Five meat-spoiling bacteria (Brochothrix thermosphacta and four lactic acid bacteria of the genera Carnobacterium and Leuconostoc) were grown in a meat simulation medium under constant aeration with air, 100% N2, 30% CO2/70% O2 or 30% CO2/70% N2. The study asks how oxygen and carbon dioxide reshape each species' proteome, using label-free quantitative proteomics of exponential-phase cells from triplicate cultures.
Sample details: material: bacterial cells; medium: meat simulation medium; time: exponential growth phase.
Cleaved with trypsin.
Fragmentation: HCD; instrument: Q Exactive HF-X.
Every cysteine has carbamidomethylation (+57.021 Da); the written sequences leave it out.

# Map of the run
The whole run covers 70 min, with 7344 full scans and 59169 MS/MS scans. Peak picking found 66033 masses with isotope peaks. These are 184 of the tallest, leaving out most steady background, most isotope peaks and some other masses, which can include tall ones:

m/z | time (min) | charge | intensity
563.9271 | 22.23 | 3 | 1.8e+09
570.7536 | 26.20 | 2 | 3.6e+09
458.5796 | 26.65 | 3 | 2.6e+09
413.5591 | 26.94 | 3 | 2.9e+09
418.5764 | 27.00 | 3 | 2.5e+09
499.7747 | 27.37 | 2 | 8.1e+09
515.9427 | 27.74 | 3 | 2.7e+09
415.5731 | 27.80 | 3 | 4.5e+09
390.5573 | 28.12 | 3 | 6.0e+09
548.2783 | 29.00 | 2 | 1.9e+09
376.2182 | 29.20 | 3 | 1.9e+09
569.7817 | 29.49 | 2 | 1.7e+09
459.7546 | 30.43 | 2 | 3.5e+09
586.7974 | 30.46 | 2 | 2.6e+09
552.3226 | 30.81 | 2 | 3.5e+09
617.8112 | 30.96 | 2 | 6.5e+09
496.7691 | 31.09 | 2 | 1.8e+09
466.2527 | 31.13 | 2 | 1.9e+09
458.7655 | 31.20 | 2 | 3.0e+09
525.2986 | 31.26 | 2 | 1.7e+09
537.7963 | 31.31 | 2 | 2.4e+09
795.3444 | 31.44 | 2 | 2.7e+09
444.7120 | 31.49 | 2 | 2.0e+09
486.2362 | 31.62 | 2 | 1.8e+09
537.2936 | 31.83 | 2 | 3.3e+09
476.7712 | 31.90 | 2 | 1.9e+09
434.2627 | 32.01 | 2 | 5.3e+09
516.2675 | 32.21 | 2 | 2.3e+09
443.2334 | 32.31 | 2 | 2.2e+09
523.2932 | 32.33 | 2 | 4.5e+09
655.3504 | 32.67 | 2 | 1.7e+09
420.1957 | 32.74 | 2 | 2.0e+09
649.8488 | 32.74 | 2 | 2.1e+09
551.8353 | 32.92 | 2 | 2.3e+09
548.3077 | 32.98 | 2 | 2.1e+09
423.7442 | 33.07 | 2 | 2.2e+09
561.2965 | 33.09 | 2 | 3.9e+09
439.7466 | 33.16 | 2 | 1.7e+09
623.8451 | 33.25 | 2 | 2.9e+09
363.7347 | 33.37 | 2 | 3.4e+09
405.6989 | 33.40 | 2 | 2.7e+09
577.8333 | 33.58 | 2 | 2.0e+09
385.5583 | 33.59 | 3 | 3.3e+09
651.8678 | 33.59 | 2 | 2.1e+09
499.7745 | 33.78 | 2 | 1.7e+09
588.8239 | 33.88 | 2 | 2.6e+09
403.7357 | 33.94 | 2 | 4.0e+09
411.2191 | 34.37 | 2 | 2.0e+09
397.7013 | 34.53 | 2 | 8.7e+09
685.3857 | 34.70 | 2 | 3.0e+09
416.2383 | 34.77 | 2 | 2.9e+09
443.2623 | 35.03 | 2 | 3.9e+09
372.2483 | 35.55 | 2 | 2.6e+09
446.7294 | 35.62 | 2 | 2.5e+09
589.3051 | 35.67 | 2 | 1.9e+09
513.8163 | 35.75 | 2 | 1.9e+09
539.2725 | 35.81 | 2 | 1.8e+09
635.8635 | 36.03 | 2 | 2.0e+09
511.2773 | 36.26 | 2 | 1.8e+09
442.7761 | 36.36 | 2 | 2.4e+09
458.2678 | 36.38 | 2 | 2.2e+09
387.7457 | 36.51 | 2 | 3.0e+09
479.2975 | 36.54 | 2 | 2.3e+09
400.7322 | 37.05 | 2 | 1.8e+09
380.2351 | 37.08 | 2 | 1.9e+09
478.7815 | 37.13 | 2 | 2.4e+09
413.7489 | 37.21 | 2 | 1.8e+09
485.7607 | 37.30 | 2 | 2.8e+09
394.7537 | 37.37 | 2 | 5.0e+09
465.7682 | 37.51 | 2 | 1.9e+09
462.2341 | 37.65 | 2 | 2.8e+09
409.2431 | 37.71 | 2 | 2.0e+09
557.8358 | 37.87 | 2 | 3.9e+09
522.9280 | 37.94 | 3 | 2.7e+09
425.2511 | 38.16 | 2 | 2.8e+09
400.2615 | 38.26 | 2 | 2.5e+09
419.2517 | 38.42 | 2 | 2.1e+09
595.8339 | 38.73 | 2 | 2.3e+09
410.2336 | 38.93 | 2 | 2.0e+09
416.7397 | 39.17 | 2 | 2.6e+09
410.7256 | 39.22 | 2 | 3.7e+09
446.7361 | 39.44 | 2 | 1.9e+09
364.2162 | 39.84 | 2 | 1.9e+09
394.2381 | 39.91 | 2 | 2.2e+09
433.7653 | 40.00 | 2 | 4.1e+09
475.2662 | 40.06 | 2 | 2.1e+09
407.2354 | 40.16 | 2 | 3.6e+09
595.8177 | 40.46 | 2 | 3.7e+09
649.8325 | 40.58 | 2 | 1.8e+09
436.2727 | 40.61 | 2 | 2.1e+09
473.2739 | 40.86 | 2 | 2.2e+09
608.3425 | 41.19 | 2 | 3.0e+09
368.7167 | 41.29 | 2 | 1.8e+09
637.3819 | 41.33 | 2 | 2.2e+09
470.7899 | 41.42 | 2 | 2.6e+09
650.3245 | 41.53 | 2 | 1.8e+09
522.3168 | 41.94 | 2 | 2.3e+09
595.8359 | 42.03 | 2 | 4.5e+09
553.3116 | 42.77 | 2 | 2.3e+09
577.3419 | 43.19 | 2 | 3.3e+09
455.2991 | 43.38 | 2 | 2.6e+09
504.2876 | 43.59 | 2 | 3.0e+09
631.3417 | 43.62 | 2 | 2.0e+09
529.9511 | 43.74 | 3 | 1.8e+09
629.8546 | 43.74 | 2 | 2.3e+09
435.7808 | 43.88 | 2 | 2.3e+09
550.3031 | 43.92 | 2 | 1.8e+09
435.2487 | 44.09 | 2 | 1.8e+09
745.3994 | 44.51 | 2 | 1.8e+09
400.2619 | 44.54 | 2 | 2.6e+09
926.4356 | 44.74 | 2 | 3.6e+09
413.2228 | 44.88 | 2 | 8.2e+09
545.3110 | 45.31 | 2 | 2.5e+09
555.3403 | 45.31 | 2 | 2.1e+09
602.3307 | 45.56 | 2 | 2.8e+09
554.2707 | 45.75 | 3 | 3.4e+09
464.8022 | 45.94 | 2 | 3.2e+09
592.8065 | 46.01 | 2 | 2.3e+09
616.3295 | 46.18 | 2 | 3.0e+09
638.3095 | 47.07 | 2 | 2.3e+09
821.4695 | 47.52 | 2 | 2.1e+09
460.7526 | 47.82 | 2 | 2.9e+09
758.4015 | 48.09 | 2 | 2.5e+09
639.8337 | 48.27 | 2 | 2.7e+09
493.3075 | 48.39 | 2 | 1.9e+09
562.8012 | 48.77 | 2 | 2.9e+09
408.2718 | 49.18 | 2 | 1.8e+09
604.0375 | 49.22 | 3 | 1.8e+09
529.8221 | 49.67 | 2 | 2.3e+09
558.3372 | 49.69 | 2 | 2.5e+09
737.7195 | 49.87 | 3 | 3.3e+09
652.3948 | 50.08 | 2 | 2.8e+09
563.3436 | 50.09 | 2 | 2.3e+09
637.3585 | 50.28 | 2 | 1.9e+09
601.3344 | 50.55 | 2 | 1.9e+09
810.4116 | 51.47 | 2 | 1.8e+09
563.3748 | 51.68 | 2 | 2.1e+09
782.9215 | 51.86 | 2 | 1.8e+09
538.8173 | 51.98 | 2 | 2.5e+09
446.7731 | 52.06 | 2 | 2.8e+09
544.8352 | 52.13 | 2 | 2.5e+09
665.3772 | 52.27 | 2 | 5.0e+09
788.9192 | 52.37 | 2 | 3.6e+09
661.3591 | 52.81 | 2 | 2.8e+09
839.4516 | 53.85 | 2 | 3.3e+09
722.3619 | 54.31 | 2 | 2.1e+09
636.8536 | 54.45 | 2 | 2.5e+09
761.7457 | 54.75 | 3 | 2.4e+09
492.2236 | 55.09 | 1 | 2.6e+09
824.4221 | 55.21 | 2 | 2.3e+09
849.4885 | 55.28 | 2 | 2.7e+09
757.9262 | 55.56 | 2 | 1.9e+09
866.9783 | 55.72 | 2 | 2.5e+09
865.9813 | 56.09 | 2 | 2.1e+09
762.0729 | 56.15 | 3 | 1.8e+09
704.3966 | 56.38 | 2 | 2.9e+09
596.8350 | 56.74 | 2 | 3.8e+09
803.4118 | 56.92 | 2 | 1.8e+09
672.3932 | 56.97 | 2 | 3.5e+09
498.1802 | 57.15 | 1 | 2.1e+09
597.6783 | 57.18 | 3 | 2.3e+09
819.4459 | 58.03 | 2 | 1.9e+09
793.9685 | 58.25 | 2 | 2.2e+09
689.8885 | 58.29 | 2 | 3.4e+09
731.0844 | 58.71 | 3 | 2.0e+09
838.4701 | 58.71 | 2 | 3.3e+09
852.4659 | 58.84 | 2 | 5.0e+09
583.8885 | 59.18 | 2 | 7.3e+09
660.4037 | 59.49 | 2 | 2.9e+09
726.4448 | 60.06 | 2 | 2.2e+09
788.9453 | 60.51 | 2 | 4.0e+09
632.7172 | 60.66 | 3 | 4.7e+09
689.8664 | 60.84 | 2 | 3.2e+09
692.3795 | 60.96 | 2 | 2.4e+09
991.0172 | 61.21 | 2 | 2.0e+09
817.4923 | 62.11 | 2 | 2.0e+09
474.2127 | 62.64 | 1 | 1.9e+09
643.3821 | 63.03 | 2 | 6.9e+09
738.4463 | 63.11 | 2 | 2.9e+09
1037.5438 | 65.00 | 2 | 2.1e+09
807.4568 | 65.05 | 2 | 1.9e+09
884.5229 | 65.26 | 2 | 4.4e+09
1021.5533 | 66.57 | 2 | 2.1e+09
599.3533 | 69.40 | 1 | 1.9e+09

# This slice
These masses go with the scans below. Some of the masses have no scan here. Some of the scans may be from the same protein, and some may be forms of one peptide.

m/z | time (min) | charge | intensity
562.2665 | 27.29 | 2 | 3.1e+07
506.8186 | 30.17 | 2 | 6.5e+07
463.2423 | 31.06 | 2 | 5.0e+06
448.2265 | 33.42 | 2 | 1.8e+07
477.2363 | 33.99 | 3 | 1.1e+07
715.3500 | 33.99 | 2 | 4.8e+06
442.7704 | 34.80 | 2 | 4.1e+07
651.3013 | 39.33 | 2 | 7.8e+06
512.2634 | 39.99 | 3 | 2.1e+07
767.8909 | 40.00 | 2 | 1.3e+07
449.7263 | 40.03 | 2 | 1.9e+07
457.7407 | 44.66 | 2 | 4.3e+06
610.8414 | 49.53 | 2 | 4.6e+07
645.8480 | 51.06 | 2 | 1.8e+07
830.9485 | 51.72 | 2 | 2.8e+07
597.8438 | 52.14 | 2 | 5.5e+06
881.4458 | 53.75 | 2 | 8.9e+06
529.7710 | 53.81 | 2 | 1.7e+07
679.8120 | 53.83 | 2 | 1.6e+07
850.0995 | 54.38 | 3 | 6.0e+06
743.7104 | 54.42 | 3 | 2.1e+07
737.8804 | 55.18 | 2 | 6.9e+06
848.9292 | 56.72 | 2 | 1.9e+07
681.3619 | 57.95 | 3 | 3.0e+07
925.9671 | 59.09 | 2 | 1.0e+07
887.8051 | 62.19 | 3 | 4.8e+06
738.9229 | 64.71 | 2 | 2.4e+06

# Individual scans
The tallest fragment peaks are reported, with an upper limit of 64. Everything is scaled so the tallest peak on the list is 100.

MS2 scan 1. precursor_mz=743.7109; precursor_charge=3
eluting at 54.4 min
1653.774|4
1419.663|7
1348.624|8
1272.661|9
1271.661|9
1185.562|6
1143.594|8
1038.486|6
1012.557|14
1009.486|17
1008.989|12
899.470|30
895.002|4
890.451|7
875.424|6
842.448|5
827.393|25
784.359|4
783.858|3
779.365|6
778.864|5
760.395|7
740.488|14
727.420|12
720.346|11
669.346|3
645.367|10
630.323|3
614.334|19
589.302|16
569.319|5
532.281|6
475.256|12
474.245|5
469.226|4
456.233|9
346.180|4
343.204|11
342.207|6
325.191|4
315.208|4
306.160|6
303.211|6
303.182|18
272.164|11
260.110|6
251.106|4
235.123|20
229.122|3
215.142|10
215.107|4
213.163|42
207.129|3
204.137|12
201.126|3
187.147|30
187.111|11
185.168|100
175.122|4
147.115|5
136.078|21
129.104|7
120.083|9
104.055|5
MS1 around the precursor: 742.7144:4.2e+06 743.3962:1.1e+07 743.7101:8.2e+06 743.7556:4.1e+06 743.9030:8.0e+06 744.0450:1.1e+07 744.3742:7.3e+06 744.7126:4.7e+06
Ions assigned: 147.115 (y1) | 204.137 (y2) | 475.256 (y5) | 645.367 (y7) | 760.395 (y8) | 875.424 (y9) | 1038.486 (y10) | 1185.562 (y11) | 1348.624 (y12) | 1419.663 (y13) | 778.864 (y14++) | 1653.774 (y15) | 827.393 (y15++) | 1008.989 (y18++) | 213.163 (b2) | 129.104 (y1-H2O) | 187.111 (y2-NH3) | 185.168 (a2) | 201.126 (int(SI)) | 215.107 (int(DV)) | 235.123 (int(PH)) | 251.106 (int(YS)) | 306.160 (int(PHA)) | 469.226 (int(PHAY)) | 779.365 (int(PHAYFY)) | 120.083 (imm F) | 136.078 (imm Y) | 1009.486 (y18++ 13C)
Leading candidate: LVYSIPHAYFYDDGIGDVGK (99%)
Further peaks fit a co-eluting peptide: TIGAMLGDLPVDQR, charge 2, m/z 743.40; its peaks: 175.122 (y1) | 215.142 (b2) | 272.164 (b3) | 303.182 (y2) | 343.204 (b4) | 474.245 (b5) | 614.334 (y5) | 727.420 (y6) | 842.448 (y7) | 899.470 (y8) | 1012.557 (y9) | 1143.594 (y10) | 1271.661 (y12)

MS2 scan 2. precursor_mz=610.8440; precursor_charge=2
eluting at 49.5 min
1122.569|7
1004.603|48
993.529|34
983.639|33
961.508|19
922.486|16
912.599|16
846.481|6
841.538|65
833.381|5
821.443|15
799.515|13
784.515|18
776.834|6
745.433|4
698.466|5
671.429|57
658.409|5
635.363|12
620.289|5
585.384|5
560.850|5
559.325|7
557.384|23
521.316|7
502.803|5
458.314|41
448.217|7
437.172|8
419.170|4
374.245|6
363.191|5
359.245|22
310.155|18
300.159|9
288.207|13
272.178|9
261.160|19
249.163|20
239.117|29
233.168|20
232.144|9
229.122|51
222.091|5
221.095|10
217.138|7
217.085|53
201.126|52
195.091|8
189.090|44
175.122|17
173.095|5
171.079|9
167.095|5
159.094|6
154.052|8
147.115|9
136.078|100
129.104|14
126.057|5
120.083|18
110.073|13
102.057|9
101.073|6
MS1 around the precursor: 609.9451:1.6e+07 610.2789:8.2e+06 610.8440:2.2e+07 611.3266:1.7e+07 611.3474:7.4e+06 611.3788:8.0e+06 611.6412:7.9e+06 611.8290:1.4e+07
Ions assigned: 175.122 (y1) | 288.207 (y2) | 359.245 (y3) | 458.314 (y4) | 557.384 (y5) | 671.429 (y6) | 784.515 (y7) | 841.538 (y8) | 1004.603 (y9) | 502.803 (y9++) | 217.085 (b2) | 437.172 (b4) | 189.090 (a2) | 221.095 (int(YG)) | 102.057 (imm E) | 136.078 (imm Y)
Leading candidate: SEYGLNVVAIR (99%)
Further peaks fit a co-eluting peptide: VEATWNFINK, charge 2, m/z 611.33; its peaks: 147.115 (y1) | 229.122 (b2) | 261.160 (y2) | 300.159 (b3) | 374.245 (y3) | 521.316 (y4) | 635.363 (y5) | 821.443 (y6) | 922.486 (y7) | 993.529 (y8) | 1122.569 (y9)

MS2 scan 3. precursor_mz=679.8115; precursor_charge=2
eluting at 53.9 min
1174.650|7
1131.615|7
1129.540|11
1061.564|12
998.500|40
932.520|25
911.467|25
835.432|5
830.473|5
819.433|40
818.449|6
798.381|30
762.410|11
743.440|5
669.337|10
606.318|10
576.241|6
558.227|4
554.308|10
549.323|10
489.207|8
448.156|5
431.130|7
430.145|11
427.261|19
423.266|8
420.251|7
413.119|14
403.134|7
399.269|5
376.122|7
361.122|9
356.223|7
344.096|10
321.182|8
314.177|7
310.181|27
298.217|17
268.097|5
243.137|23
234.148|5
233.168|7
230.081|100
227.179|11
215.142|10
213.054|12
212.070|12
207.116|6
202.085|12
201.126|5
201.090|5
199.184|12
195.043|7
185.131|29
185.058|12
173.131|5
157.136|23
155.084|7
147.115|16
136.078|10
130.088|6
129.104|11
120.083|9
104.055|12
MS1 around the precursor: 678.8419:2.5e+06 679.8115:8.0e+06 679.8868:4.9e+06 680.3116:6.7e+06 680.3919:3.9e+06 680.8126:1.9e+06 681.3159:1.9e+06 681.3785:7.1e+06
Ions assigned: 147.115 (y1) | 310.181 (y2) | 423.266 (y3) | 554.308 (y4) | 669.337 (y5) | 798.381 (y6) | 911.467 (y7) | 998.500 (y8) | 1129.540 (y9) | 230.081 (b2) | 361.122 (b3) | 448.156 (b4) | 129.104 (y1-H2O) | 130.088 (y1-NH3) | 212.070 (b2-H2O) | 213.054 (b2-NH3) | 344.096 (b3-NH3) | 430.145 (b4-H2O) | 431.130 (b4-NH3) | 202.085 (a2) | 173.131 (int(SI-CO)) | 201.126 (int(SI)) | 215.142 (int(IE-CO)) | 243.137 (int(IE)) | 376.122 (int(EDM)) | 489.207 (int(IEDM)) | 104.055 (imm M) | 136.078 (imm Y)
Leading candidate: DNMSIEDMIYK (99%)
Further peaks fit a co-eluting peptide: AILELGGVADVSSK, charge 2, m/z 679.89; its peaks: 185.131 (b2) | 234.148 (y2) | 298.217 (b3) | 321.182 (y3) | 420.251 (y4) | 427.261 (b4) | 606.318 (y6) | 762.410 (y8) | 819.433 (y9) | 932.520 (y10) | 1061.564 (y11) | 1174.650 (y12)

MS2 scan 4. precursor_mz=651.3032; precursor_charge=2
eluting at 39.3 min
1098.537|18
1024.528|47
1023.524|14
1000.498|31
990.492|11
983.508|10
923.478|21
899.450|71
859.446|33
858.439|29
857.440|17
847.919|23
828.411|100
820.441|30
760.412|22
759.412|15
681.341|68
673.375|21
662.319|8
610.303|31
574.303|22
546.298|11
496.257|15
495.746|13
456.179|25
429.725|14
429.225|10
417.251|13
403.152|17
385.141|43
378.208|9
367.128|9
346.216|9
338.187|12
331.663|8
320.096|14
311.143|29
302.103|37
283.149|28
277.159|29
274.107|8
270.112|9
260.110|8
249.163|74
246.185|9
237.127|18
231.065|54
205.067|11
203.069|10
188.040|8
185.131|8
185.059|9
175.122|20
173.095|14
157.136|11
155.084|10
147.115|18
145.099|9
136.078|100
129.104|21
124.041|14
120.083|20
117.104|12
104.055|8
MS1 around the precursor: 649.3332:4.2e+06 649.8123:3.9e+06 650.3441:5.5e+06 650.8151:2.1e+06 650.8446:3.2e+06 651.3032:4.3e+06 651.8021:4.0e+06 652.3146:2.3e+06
Ions assigned: 175.122 (y1) | 338.187 (y2) | 496.257 (y4) | 610.303 (y5) | 681.341 (y6) | 828.411 (y7) | 899.450 (y8) | 1000.498 (y9) | 231.065 (b2) | 302.103 (b3) | 403.152 (b4) | 385.141 (b4-H2O) | 456.179 (b5-H2O) | 203.069 (a2) | 274.107 (a3) | 145.099 (int(AT-CO)) | 155.084 (int(AT-H2O)) | 173.095 (int(AT)) | 120.083 (imm F) | 136.078 (imm Y)
Leading candidate: DDATAFANSAYR (99%)
Further peaks fit a co-eluting peptide: YLTYNVEAAQK, charge 2, m/z 650.34; its peaks: 147.115 (y1) | 277.159 (b2) | 346.216 (y3) | 378.208 (b3) | 417.251 (y4) | 546.298 (y5) | 759.412 (y7) | 1023.524 (y9)

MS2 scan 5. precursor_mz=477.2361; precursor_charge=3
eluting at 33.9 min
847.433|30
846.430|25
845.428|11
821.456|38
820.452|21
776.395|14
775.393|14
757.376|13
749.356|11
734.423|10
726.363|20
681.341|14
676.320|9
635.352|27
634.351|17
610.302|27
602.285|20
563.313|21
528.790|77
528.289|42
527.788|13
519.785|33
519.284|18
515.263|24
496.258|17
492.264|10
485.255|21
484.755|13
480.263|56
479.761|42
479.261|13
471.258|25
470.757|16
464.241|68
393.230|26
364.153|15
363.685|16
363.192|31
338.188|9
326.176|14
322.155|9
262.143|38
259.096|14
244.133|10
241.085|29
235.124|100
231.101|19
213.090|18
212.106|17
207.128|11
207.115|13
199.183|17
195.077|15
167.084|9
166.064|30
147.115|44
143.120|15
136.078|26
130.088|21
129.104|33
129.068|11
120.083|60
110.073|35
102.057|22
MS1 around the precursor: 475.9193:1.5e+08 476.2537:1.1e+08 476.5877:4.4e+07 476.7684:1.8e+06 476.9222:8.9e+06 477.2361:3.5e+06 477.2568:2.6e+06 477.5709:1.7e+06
Relative to scan 4, the neutral mass is about 128.09 Da heavier. The peaks in common include that scan's y2, y4, y5 and y6.
Ions assigned: 338.188 (y2) | 496.258 (y4) | 610.302 (y5) | 681.341 (y6) | 244.133 (b2) | 602.285 (b6) | 749.356 (b7) | 120.083 (imm F) | 136.078 (imm Y)
Leading candidate: KDDATAFANSAYR (90%)
Further peaks fit a co-eluting peptide: EEIPHSVAVTTDK, charge 3, m/z 475.92; its peaks: 147.115 (y1) | 259.096 (b2) | 262.143 (y2) | 363.192 (y3) | 464.241 (y4) | 563.313 (y5) | 634.351 (y6) | 820.452 (y8)

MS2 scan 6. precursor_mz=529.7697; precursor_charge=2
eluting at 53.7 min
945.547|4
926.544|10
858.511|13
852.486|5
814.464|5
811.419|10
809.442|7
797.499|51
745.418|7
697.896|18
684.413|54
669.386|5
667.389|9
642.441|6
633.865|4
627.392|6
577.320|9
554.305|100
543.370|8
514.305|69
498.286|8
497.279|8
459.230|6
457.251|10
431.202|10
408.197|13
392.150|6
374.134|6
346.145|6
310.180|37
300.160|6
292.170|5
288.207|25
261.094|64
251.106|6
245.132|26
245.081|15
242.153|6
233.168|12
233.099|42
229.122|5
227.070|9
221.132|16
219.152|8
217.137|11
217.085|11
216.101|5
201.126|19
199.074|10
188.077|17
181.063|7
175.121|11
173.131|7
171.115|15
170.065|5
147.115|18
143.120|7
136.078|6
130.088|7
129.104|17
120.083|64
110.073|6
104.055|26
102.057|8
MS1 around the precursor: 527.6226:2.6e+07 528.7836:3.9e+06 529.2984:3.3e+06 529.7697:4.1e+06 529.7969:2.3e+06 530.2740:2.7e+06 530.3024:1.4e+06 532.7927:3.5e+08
Ions assigned: 147.115 (y1) | 310.180 (y2) | 457.251 (y3) | 554.305 (y4) | 667.389 (y5) | 814.464 (y6) | 245.081 (b2) | 392.150 (b3) | 129.104 (y1-H2O) | 130.088 (y1-NH3) | 292.170 (y2-H2O) | 227.070 (b2-H2O) | 102.057 (a1) | 217.085 (a2) | 408.197 (int(PFY)) | 120.083 (imm F) | 136.078 (imm Y)
Leading candidate: EDFIPFYK (99%)
Further peaks fit a co-eluting peptide: MEIGIPELR, charge 2, m/z 529.30; its peaks: 175.121 (y1) | 261.094 (b2) | 288.207 (y2) | 431.202 (b4) | 514.305 (y4) | 627.392 (y5) | 684.413 (y6) | 797.499 (y7) | 926.544 (y8)

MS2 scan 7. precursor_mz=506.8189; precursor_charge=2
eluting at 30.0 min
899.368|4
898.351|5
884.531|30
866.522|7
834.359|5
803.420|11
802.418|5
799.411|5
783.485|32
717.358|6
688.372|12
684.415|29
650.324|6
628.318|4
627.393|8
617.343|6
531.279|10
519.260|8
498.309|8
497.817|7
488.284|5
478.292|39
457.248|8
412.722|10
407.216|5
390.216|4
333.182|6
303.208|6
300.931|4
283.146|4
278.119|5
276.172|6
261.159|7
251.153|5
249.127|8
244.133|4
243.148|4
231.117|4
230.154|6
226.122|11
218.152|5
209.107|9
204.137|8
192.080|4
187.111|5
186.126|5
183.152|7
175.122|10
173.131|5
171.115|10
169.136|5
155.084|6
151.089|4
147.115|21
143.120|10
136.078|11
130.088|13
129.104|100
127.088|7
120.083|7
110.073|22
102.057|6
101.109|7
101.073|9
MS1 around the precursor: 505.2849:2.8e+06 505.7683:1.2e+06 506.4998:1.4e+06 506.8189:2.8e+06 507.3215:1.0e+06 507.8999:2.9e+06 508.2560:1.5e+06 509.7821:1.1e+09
Ions assigned: 147.115 (y1) | 303.208 (y3) | 627.393 (y6) | 684.415 (y7) | 783.485 (y8) | 884.531 (y9) | 230.154 (b2) | 866.522 (b9) | 129.104 (y1-H2O) | 130.088 (y1-NH3) | 101.109 (a1) | 497.817 (p-H2O++) | 498.309 (p-NH3++)
Leading candidate: KTVGPNIGVK (98%)

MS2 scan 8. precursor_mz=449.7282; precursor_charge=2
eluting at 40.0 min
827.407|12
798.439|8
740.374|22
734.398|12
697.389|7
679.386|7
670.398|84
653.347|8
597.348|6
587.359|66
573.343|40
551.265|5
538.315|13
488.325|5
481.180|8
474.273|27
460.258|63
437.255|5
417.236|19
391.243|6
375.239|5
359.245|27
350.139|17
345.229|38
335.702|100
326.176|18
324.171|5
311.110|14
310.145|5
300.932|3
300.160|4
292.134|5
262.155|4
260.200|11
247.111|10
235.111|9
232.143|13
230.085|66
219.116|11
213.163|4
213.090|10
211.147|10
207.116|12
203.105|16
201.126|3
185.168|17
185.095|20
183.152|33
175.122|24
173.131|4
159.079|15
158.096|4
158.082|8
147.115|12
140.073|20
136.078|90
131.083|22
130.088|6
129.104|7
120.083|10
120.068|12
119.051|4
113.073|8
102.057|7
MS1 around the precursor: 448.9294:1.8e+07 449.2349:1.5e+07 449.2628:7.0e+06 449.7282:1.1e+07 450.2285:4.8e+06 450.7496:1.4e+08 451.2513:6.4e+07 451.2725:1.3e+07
Ions assigned: 147.115 (y1) | 260.200 (y2) | 391.243 (y3) | 538.315 (y4) | 653.347 (y5) | 740.374 (y6) | 827.407 (y7) | 159.079 (b2) | 129.104 (y1-H2O) | 130.088 (y1-NH3) | 131.083 (a2) | 120.083 (imm F)
Leading candidate: ASSDFMIK (90%)
Further peaks fit a co-eluting peptide: YM[Oxidation]IDALR, charge 2, m/z 449.24; its peaks: 175.122 (y1) | 311.110 (b2) | 359.245 (y3) | 474.273 (y4) | 587.359 (y5) | 734.398 (y6)

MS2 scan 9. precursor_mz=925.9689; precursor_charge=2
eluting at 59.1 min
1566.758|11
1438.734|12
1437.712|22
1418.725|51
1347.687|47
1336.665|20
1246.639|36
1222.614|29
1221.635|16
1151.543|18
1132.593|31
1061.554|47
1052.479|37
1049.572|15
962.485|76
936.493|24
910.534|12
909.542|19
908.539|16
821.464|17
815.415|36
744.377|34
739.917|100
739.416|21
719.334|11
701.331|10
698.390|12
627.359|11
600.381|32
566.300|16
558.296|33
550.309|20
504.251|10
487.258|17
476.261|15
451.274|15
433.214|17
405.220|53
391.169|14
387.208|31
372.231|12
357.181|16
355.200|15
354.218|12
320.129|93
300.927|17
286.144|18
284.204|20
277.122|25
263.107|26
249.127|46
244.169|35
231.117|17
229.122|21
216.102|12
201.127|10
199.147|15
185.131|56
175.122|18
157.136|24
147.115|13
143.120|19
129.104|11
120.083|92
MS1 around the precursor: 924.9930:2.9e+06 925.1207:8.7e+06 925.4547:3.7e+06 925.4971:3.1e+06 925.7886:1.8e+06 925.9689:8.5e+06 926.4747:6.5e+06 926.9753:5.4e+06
Ions assigned: 147.115 (y1) | 244.169 (y2) | 372.231 (y3) | 487.258 (y4) | 558.296 (y5) | 744.377 (y6) | 815.415 (y7) | 962.485 (y8) | 1061.554 (y9) | 1132.593 (y10) | 1246.639 (y11) | 1347.687 (y12) | 1418.725 (y13) | 263.107 (b2) | 320.129 (b3) | 433.214 (b4) | 504.251 (b5) | 129.104 (y1-H2O) | 354.218 (y3-H2O) | 355.200 (y3-NH3) | 701.331 (b7-H2O) | 405.220 (a4) | 157.136 (int(IA-CO)) | 185.131 (int(IA)) | 216.102 (int(TN)) | 286.144 (int(DGI)) | 357.181 (int(DGIA)) | 120.083 (imm F)
Leading candidate: FDGIATNAVFAWADQPK (99%)

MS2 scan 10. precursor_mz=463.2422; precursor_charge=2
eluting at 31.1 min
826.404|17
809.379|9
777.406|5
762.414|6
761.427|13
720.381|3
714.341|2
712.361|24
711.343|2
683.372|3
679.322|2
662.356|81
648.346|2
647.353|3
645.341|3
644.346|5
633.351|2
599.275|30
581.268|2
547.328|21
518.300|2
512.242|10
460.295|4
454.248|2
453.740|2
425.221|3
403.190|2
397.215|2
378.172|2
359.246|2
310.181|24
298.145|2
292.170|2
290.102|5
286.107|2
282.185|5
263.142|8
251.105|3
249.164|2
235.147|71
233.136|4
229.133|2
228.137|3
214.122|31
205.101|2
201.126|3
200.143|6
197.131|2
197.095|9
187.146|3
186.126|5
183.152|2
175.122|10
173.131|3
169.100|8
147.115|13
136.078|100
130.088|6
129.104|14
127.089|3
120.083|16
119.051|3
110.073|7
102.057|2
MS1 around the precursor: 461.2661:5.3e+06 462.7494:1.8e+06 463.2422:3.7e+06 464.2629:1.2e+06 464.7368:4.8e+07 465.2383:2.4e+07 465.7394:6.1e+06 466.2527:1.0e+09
Ions assigned: 147.115 (y1) | 310.181 (y2) | 512.242 (y4) | 599.275 (y5) | 712.361 (y6) | 826.404 (y7) | 214.122 (b2) | 129.104 (y1-H2O) | 130.088 (y1-NH3) | 292.170 (y2-H2O) | 581.268 (y5-H2O) | 809.379 (y7-NH3) | 197.095 (b2-NH3) | 397.215 (b4-NH3) | 186.126 (a2) | 173.131 (int(IS-CO)) | 200.143 (int(NI-CO)) | 201.126 (int(IS)) | 228.137 (int(NI)) | 290.102 (int(SSD)) | 403.190 (int(ISSD)) | 136.078 (imm Y)
Leading candidate: VNISSDYK (99%)

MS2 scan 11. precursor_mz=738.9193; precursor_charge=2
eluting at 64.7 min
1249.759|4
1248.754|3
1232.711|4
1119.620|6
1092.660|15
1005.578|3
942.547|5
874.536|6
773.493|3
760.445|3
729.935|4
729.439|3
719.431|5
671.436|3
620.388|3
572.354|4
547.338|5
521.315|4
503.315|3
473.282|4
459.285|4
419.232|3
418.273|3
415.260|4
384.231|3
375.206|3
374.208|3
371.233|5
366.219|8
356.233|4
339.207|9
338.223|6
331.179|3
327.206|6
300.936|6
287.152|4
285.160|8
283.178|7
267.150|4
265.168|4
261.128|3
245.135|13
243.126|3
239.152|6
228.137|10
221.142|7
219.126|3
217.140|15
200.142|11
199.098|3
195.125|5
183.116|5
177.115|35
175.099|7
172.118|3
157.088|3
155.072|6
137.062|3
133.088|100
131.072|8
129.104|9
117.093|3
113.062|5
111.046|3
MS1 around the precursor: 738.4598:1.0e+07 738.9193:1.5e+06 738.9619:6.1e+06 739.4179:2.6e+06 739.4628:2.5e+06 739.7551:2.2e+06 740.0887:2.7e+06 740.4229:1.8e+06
Ions assigned: 418.273 (y4) | 773.493 (y7) | 874.536 (y8) | 1005.578 (y9) | 1119.620 (y10) | 1232.711 (y11) | 245.135 (b2) | 129.104 (y1-H2O) | 200.142 (y2-H2O) | 217.140 (a2)
Leading candidate: MLLNMTELLTVAK (90%)
Further peaks fit a co-eluting peptide: QVGVPYIVVFLNK, charge 2, m/z 738.45; its peaks: 228.137 (b2) | 285.160 (b3) | 384.231 (b4) | 521.315 (y4) | 620.388 (y5) | 1092.660 (y9) | 1248.754 (y11)

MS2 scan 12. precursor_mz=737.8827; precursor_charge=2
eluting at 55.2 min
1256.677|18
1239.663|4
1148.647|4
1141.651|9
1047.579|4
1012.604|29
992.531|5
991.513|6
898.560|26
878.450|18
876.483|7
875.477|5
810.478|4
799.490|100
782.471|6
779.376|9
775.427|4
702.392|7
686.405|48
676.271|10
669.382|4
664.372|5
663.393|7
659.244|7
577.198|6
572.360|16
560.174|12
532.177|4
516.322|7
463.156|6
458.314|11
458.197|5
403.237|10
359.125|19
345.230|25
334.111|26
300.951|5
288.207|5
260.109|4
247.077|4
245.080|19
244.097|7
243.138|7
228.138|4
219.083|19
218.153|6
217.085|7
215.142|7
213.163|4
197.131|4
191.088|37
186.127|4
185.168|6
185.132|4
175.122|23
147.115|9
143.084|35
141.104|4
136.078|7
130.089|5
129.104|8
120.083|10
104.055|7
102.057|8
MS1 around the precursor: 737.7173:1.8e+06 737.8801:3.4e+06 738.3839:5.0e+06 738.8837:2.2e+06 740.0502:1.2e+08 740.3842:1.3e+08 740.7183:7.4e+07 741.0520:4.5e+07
Ions assigned: 175.122 (y1) | 288.207 (y2) | 345.230 (y3) | 458.314 (y4) | 572.360 (y5) | 686.405 (y6) | 799.490 (y7) | 898.560 (y8) | 1012.604 (y9) | 1141.651 (y10) | 1256.677 (y11) | 219.083 (b2) | 334.111 (b3) | 463.156 (b4) | 577.198 (b5) | 676.271 (b6) | 669.382 (y6-NH3) | 560.174 (b5-NH3) | 659.244 (b6-NH3) | 191.088 (a2) | 185.168 (int(VL-CO)) | 213.163 (int(VL)) | 217.085 (int(DE-CO)) | 228.138 (int(LN)) | 244.097 (int(EN)) | 245.080 (int(DE)) | 247.077 (int(MD)) | 359.125 (int(DEN)) | 458.197 (int(DENV)) | 102.057 (imm E) | 104.055 (imm M)
Leading candidate: SMDENVLNNLGIR (99%)

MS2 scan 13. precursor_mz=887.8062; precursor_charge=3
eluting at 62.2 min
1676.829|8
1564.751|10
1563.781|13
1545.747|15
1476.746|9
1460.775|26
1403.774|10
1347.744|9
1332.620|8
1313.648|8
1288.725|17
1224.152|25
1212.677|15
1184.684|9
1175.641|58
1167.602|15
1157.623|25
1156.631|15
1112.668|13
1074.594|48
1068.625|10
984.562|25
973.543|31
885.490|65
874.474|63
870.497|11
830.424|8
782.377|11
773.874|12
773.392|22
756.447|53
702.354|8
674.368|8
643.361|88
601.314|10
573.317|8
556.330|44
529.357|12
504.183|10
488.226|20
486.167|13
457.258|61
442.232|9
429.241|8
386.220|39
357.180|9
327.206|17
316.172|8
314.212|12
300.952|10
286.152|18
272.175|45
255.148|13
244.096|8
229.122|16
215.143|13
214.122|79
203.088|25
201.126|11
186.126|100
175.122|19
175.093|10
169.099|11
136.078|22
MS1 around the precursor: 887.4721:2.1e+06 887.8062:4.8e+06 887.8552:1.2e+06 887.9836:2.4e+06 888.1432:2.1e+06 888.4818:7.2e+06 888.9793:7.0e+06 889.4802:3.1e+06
Ions assigned: 175.122 (y1) | 272.175 (y2) | 386.220 (y3) | 457.258 (y4) | 556.330 (y5) | 643.361 (y6) | 756.447 (y7) | 885.490 (y8) | 984.562 (y9) | 1184.684 (y11) | 1347.744 (y12) | 1167.602 (y20++) | 1224.152 (y21++) | 214.122 (b2) | 327.206 (b3) | 442.232 (b4) | 1313.648 (b11) | 782.377 (b13++) | 1676.829 (b14) | 255.148 (y2-NH3) | 1545.747 (b13-H2O) | 773.874 (b13-NH3++) | 186.126 (a2) | 201.126 (int(LS)) | 229.122 (int(ID)) | 429.241 (int(SLVE)) | 136.078 (imm Y)
Leading candidate: NVIDYLELSHEYSLVELSVANPR selected as M+1 (99%)

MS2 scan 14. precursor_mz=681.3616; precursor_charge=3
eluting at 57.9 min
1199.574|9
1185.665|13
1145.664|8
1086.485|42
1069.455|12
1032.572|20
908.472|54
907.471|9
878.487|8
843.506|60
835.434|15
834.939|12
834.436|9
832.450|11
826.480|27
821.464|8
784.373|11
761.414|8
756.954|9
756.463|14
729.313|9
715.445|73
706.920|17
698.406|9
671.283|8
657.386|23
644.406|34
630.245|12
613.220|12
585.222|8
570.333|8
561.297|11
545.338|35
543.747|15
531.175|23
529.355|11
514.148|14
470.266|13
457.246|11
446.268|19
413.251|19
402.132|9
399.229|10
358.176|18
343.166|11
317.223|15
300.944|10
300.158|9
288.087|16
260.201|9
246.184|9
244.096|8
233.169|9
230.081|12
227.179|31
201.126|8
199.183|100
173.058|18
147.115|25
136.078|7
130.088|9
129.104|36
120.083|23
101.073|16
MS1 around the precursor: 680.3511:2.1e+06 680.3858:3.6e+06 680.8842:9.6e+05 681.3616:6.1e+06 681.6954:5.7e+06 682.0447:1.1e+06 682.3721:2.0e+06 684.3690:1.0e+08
Ions assigned: 147.115 (y1) | 246.184 (y2) | 317.223 (y3) | 446.268 (y4) | 545.338 (y5) | 644.406 (y6) | 715.445 (y7) | 843.506 (y8) | 1185.665 (y11) | 657.386 (y12++) | 706.920 (y13++) | 173.058 (b2) | 288.087 (b3) | 402.132 (b4) | 531.175 (b5) | 630.245 (b6) | 729.313 (b7) | 1086.485 (b10) | 543.747 (b10++) | 1199.574 (b11) | 129.104 (y1-H2O) | 130.088 (y1-NH3) | 826.480 (y8-NH3) | 413.251 (y8-H2O++) | 514.148 (b5-NH3) | 613.220 (b6-NH3) | 1069.455 (b10-NH3) | 230.081 (int(DN)) | 244.096 (int(NE)) | 300.158 (int(VEA)) | 343.166 (int(NEV)) | 358.176 (int(KND)) | 399.229 (int(AVVE)) | 457.246 (int(VKND)) | 101.073 (imm Q)
Leading candidate: DGDNEVVKNDIQAVVEAVK (99%)

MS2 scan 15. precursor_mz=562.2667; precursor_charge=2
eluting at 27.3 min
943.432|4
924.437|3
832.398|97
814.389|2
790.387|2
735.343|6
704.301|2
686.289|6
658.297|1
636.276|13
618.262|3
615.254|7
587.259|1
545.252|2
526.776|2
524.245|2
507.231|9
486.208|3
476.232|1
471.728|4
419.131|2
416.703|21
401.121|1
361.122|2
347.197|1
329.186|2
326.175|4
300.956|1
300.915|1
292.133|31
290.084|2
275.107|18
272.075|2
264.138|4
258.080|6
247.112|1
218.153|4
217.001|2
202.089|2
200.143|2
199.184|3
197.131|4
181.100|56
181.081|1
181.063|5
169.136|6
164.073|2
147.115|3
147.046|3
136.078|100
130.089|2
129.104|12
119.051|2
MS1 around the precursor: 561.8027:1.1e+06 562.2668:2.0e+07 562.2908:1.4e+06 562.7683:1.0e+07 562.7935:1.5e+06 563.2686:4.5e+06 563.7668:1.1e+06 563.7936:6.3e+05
Ions assigned: 147.115 (y1) | 218.153 (y2) | 347.197 (y3) | 507.231 (y4) | 636.276 (y5) | 735.343 (y6) | 832.398 (y7) | 416.703 (y7++) | 292.133 (b2) | 129.104 (y1-H2O) | 130.089 (y1-NH3) | 200.143 (y2-H2O) | 329.186 (y3-H2O) | 618.262 (y5-H2O) | 814.389 (y7-H2O) | 943.432 (y8-NH3) | 471.728 (y8-H2O++) | 275.107 (b2-NH3) | 264.138 (a2) | 169.136 (int(PV-CO)) | 197.131 (int(PV)) | 272.075 (int(EC-H2O)) | 290.084 (int(EC)) | 326.175 (int(PVE)) | 361.122 (int(CEA)) | 401.121 (int(ECE-H2O)) | 419.131 (int(ECE)) | 486.208 (int(PVEC)) | 615.254 (int(PVECE)) | 686.289 (int(PVECEA)) | 136.078 (imm Y)
Leading candidate: YQPVECEAK (99%)

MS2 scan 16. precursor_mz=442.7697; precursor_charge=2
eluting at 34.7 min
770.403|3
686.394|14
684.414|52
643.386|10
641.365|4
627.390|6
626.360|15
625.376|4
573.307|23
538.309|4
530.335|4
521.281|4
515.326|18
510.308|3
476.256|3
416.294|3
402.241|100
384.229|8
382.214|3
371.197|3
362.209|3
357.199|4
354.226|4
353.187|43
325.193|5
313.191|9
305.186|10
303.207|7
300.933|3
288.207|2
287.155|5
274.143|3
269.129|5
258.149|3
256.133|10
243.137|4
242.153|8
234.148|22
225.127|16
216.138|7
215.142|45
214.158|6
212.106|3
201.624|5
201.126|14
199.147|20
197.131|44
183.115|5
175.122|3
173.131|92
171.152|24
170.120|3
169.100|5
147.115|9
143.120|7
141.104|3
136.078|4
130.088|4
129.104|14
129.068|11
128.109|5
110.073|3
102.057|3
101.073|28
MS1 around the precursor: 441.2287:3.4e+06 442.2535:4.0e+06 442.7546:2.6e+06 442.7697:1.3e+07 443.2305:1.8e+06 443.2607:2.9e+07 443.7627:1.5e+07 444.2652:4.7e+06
Compared with scan 7, this peptide measures about 128.10 Da lighter. Shared peaks include scan 7's y1, y3, y6 and y7.
Ions assigned: 147.115 (y1) | 303.207 (y3) | 416.294 (y4) | 530.335 (y5) | 627.390 (y6) | 684.414 (y7) | 201.126 (b2) | 258.149 (b3) | 129.104 (y1-H2O) | 130.088 (y1-NH3) | 183.115 (b2-H2O) | 173.131 (a2) | 269.129 (int(GPN)) | 325.193 (int(PNI)) | 382.214 (int(GPNI)) | 384.229 (int(NIGV))
Leading candidate: TVGPNIGVK (99%)
Further peaks fit a co-eluting peptide: EIQIPASK, charge 2, m/z 443.26; its peaks: 234.148 (y2) | 243.137 (b2) | 305.186 (y3) | 371.197 (b3) | 402.241 (y4) | 515.326 (y5) | 643.386 (y6)

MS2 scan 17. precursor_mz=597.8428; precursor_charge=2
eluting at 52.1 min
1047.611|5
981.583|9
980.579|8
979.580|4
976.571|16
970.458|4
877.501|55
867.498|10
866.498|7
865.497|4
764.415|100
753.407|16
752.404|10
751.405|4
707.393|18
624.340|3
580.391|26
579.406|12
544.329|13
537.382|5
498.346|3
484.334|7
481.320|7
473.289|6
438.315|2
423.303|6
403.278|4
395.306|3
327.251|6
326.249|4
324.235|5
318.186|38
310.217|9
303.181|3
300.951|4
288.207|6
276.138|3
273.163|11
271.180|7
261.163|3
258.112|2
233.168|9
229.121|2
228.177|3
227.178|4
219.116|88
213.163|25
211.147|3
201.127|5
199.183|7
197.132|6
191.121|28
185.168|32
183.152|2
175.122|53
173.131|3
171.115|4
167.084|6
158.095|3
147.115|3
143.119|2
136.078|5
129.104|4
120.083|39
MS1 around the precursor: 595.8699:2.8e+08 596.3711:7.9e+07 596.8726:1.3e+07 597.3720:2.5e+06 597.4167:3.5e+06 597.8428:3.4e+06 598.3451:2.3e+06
Ions assigned: 175.122 (y1) | 288.207 (y2) | 473.289 (y4) | 544.329 (y5) | 707.393 (y6) | 764.415 (y7) | 877.501 (y8) | 976.571 (y9) | 1047.611 (y10) | 219.116 (b2) | 318.186 (b3) | 158.095 (y1-NH3) | 271.180 (y2-NH3) | 191.121 (a2) | 143.119 (int(AV-CO)) | 171.115 (int(AV)) | 185.168 (int(VI-CO)) | 213.163 (int(VI)) | 120.083 (imm F) | 136.078 (imm Y)
Leading candidate: FAVIGYANALR (99%)

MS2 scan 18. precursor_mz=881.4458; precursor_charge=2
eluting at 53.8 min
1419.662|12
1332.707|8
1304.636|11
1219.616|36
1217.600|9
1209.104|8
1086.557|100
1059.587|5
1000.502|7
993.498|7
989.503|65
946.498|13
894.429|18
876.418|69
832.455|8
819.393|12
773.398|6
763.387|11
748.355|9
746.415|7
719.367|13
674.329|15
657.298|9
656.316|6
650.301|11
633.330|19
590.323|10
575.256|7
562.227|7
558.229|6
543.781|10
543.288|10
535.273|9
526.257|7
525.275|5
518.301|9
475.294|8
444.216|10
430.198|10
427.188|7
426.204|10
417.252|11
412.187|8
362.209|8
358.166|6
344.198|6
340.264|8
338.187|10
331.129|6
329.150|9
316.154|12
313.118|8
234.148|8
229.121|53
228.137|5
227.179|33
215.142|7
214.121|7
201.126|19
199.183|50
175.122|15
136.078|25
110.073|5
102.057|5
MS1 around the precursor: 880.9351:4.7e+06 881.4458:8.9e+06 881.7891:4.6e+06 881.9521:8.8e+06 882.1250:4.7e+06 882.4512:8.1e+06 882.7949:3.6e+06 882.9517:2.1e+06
Ions assigned: 175.122 (y1) | 417.252 (y3) | 633.330 (y5) | 748.355 (y6) | 819.393 (y7) | 876.418 (y8) | 989.503 (y9) | 1219.616 (y11) | 1332.707 (y12) | 214.121 (b2) | 329.150 (b3) | 430.198 (b4) | 543.288 (b5) | 674.329 (b6) | 773.398 (b7) | 412.187 (b4-H2O) | 525.275 (b5-H2O) | 526.257 (b5-NH3) | 656.316 (b6-H2O) | 657.298 (b6-NH3) | 313.118 (int(NDT-H2O)) | 331.129 (int(NDT)) | 358.166 (int(DIE)) | 444.216 (int(NDTL)) | 102.057 (imm E)
Leading candidate: VNDTLMVIGADTDIER (90%)
Further peaks fit a co-eluting peptide: IILATTEHTLDSCELNLEDIQSK, charge 3, m/z 881.79; its peaks: 227.179 (b2) | 234.148 (y2) | 340.264 (b3) | 362.209 (y3) | 475.294 (y4) | 590.323 (y5) | 719.367 (y6) | 832.455 (y7) | 946.498 (y8) | 1059.587 (y9)

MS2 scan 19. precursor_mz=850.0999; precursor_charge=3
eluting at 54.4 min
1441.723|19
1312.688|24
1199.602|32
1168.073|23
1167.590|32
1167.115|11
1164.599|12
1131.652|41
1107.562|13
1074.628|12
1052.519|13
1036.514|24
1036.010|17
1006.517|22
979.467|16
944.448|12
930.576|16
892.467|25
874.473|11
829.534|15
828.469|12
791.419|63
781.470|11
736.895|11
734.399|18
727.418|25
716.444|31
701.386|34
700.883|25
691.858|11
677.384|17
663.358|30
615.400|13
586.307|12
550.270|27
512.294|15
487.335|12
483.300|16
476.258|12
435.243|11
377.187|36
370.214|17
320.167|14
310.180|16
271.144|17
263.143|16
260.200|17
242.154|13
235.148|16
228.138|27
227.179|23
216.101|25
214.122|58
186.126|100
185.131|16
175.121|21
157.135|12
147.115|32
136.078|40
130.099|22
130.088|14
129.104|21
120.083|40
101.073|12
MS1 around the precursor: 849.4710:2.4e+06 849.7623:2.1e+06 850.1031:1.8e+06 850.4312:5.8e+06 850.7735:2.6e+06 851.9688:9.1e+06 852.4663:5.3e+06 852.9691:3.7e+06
Ions assigned: 175.121 (y1) | 435.243 (y3) | 550.270 (y4) | 663.358 (y5) | 734.399 (y6) | 791.419 (y7) | 892.467 (y8) | 1006.517 (y9) | 1107.562 (y10) | 228.138 (b2) | 677.384 (b6) | 1052.519 (b9) | 1199.602 (b10) | 1312.688 (b11) | 1441.723 (b12) | 727.418 (y7-CH4SO) | 828.469 (y8-CH4SO) | 242.154 (int(GAI)) | 101.073 (imm Q) | 120.083 (imm F) | 136.078 (imm Y)
Leading candidate: LNLQAHPYDFIETNTGAIDM[Oxidation]IR (99%)

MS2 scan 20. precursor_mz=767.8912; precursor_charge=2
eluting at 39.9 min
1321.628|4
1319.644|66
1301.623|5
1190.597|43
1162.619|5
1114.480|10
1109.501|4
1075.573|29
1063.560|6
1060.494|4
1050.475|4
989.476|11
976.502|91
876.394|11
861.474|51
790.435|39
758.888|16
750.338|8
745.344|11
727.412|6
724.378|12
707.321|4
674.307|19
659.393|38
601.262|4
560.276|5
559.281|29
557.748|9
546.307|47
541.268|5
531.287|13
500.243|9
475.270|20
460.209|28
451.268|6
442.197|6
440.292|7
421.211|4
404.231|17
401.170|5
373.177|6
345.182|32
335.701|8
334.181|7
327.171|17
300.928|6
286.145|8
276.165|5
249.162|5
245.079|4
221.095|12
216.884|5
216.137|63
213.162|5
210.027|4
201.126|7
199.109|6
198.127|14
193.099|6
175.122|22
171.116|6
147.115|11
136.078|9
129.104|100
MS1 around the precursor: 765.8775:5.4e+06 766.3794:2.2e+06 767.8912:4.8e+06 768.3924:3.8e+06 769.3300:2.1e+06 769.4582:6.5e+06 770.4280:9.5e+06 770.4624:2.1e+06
Ions assigned: 175.122 (y1) | 404.231 (y4) | 475.270 (y5) | 546.307 (y6) | 659.393 (y7) | 790.435 (y8) | 861.474 (y9) | 976.502 (y10) | 1075.573 (y11) | 1190.597 (y12) | 1319.644 (y13) | 724.378 (y14++) | 216.137 (b2) | 345.182 (b3) | 460.209 (b4) | 559.281 (b5) | 674.307 (b6) | 745.344 (b7) | 373.177 (b7++) | 876.394 (b8) | 989.476 (b9) | 1301.623 (y13-H2O) | 198.127 (b2-H2O) | 199.109 (b2-NH3) | 327.171 (b3-H2O) | 442.197 (b4-H2O) | 541.268 (b5-H2O) | 531.287 (a5) | 758.888 (p-H2O++) | 245.079 (int(ED)) | 286.145 (int(VDA)) | 401.170 (int(DVDA))
Leading candidate: SKEDVDAMIAAGATR (99%)

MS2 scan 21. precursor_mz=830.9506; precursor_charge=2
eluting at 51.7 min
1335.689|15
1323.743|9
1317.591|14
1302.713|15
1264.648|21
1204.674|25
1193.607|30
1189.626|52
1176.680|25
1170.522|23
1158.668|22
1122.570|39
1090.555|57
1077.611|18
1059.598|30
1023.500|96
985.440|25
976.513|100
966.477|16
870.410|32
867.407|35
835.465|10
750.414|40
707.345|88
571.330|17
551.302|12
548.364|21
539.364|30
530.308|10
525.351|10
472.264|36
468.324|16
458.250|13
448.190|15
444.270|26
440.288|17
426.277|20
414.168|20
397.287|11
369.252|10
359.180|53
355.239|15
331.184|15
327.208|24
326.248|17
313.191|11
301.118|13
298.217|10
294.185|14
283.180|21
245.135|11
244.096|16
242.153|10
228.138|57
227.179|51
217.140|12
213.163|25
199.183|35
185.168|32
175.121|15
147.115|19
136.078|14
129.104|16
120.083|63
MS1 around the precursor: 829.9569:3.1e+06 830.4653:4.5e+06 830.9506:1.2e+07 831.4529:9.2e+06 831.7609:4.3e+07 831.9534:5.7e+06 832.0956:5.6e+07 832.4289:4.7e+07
Ions assigned: 147.115 (y1) | 750.414 (y6) | 976.513 (y8) | 1090.555 (y9) | 1189.626 (y10) | 1302.713 (y11) | 228.138 (b3) | 359.180 (b4) | 472.264 (b5) | 571.330 (b6) | 129.104 (y1-H2O) | 331.184 (a4) | 444.270 (a5) | 327.208 (int(IVN)) | 458.250 (int(MIVN)) | 136.078 (imm Y)
Leading candidate: AGVMIVNPEPTEYIK (99%)
Further peaks fit a co-eluting peptide: LLVAAAVGVSNDTFQR, charge 2, m/z 830.97; its peaks: 175.121 (y1) | 227.179 (b2) | 326.248 (b3) | 397.287 (b4) | 468.324 (b5) | 539.364 (b6) | 551.302 (y4) | 867.407 (y7) | 966.477 (y8) | 1023.500 (y9) | 1122.570 (y10) | 1193.607 (y11) | 1264.648 (y12) | 1335.689 (y13)

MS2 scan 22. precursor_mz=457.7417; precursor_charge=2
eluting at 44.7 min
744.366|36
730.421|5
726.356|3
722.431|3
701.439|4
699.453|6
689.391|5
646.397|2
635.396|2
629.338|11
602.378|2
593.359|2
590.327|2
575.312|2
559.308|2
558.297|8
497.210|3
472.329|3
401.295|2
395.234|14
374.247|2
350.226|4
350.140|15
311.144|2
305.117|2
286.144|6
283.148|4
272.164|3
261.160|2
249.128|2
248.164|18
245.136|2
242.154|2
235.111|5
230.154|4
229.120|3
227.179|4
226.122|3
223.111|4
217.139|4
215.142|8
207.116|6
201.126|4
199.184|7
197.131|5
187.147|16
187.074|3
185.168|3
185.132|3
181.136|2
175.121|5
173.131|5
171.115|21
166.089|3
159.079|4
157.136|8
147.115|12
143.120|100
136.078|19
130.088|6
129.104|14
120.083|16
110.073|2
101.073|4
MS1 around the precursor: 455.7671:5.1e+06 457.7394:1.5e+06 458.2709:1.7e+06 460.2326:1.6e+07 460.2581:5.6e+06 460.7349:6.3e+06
Ions assigned: 147.115 (y1) | 248.164 (y2) | 395.234 (y3) | 558.297 (y4) | 629.338 (y5) | 744.366 (y6) | 171.115 (b2) | 286.144 (b3) | 129.104 (y1-H2O) | 130.088 (y1-NH3) | 230.154 (y2-H2O) | 726.356 (y6-H2O) | 143.120 (a2) | 159.079 (int(DA-CO)) | 187.074 (int(DA)) | 201.126 (int(LD-CO)) | 207.116 (int(AY-CO)) | 229.120 (int(LD)) | 235.111 (int(AY)) | 249.128 (int(FT)) | 283.148 (int(YF-CO)) | 311.144 (int(YF)) | 350.140 (int(DAY)) | 497.210 (int(DAYF)) | 120.083 (imm F) | 136.078 (imm Y)
Leading candidate: GLDAYFTK (99%)

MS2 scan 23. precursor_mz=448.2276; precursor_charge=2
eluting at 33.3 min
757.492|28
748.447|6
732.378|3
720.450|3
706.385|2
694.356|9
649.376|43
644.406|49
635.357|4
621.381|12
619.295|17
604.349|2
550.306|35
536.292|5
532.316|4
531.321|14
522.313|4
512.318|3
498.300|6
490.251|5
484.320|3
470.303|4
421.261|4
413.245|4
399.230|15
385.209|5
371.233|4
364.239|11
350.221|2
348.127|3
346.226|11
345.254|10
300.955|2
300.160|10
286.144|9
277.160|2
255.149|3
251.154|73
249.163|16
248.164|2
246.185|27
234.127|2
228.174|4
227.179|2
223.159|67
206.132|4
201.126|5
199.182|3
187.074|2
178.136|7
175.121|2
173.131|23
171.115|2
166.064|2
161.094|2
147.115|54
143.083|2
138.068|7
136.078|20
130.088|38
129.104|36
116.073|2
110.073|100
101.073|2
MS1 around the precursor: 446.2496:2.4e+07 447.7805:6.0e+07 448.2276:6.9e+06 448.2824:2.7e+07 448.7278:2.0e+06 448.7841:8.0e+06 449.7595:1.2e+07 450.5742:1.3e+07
Ions assigned: 175.121 (y1) | 490.251 (y4) | 619.295 (y5) | 732.378 (y6) | 277.160 (b2) | 255.149 (y2-NH3) | 249.163 (a2) | 136.078 (imm Y)
Leading candidate: YIEMSPR (90%)
Further peaks fit a co-eluting peptide: HLIGEVVK, charge 2, m/z 447.78; its peaks: 147.115 (y1) | 246.185 (y2) | 251.154 (b2) | 345.254 (y3) | 364.239 (b3) | 421.261 (b4) | 531.321 (y5) | 550.306 (b5) | 644.406 (y6) | 649.376 (b6) | 748.447 (b7) | 757.492 (y7)

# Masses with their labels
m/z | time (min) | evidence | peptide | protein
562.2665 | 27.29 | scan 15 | YQPVECEAK | iolH
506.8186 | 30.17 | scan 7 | KTVGPNIGVK | deoC
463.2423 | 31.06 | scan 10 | VNISSDYK | Ketose-bisphosphate aldolase (A0A1D2KES5)
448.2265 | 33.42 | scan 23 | YIEMSPR | iolH
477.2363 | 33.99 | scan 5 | KDDATAFANSAYR | UPF0346 protein BTBSAS_140029 (A0A1D2KRY6)
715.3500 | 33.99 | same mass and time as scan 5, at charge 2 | KDDATAFANSAYR | UPF0346 protein BTBSAS_140029 (A0A1D2KRY6)
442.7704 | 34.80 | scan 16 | TVGPNIGVK | deoC
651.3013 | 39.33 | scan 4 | DDATAFANSAYR | UPF0346 protein BTBSAS_140029 (A0A1D2KRY6)
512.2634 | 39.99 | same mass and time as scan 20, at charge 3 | SKEDVDAMIAAGATR | deoC
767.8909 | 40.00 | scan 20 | SKEDVDAMIAAGATR | deoC
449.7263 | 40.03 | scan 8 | ASSDFMIK | iolH
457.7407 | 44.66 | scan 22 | GLDAYFTK | DsbA family oxidoreductase (A0A1D2L0D1)
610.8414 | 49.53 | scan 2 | SEYGLNVVAIR | ktrC
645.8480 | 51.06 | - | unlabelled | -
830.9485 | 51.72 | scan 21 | AGVMIVNPEPTEYIK | ktrC
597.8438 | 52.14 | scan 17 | FAVIGYANALR | Putative metabolite dehydrogenase, NAD-binding (A0A2X0RZZ7)
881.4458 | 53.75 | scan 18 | VNDTLMVIGADTDIER | ktrC
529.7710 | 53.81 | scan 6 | EDFIPFYK | iolH
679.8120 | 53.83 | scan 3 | DNMSIEDMIYK | iolH
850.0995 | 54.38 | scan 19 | LNLQAHPYDFIETNTGAIDM[Oxidation]IR | iolH
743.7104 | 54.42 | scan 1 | LVYSIPHAYFYDDGIGDVGK | iolH
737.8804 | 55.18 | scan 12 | SMDENVLNNLGIR | ktrC
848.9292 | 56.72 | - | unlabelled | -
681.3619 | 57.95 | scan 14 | DGDNEVVKNDIQAVVEAVK | deoC
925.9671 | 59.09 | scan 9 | FDGIATNAVFAWADQPK | iolH
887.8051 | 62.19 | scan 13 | NVIDYLELSHEYSLVELSVANPR selected as M+1 | ktrC
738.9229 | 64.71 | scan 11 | MLLNMTELLTVAK | Ketose-bisphosphate aldolase (A0A1D2KES5)

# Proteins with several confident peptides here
- Scans 1, 3, 6, 8, 9, 15, 19 and 23: 8 peptides of Putative sugar-phosphate epimerase/isomerase (iolH, A0A1D2KWU2). These scans cover residues 12-22, 30-44, 115-123, 142-163, 172-191 and 255-279 of its 291 residues.
- Scans 2, 12, 13, 18 and 21: 5 peptides of Potassium uptake protein (ktrC, A0A1D2LBG0). These scans cover residues 59-71, 142-164, 177-187 and 189-219 of its 225 residues.
- Scans 4 and 5: 2 peptides of UPF0346 protein BTBSAS_140029 (BTBSAS_140029, A0A1D2KRY6). These scans cover residues 18-30 of its 77 residues.
- Scans 7, 14, 16 and 20: 4 peptides of Deoxyribose-phosphate aldolase (deoC, A0A1D2K9D2). These scans cover residues 99-117, 172-181 and 188-202 of its 221 residues.
- Scans 10 and 11: 2 peptides of Ketose-bisphosphate aldolase (BTBSAS_50064, A0A1D2KES5). These scans cover residues 1-13 and 229-236 of its 299 residues.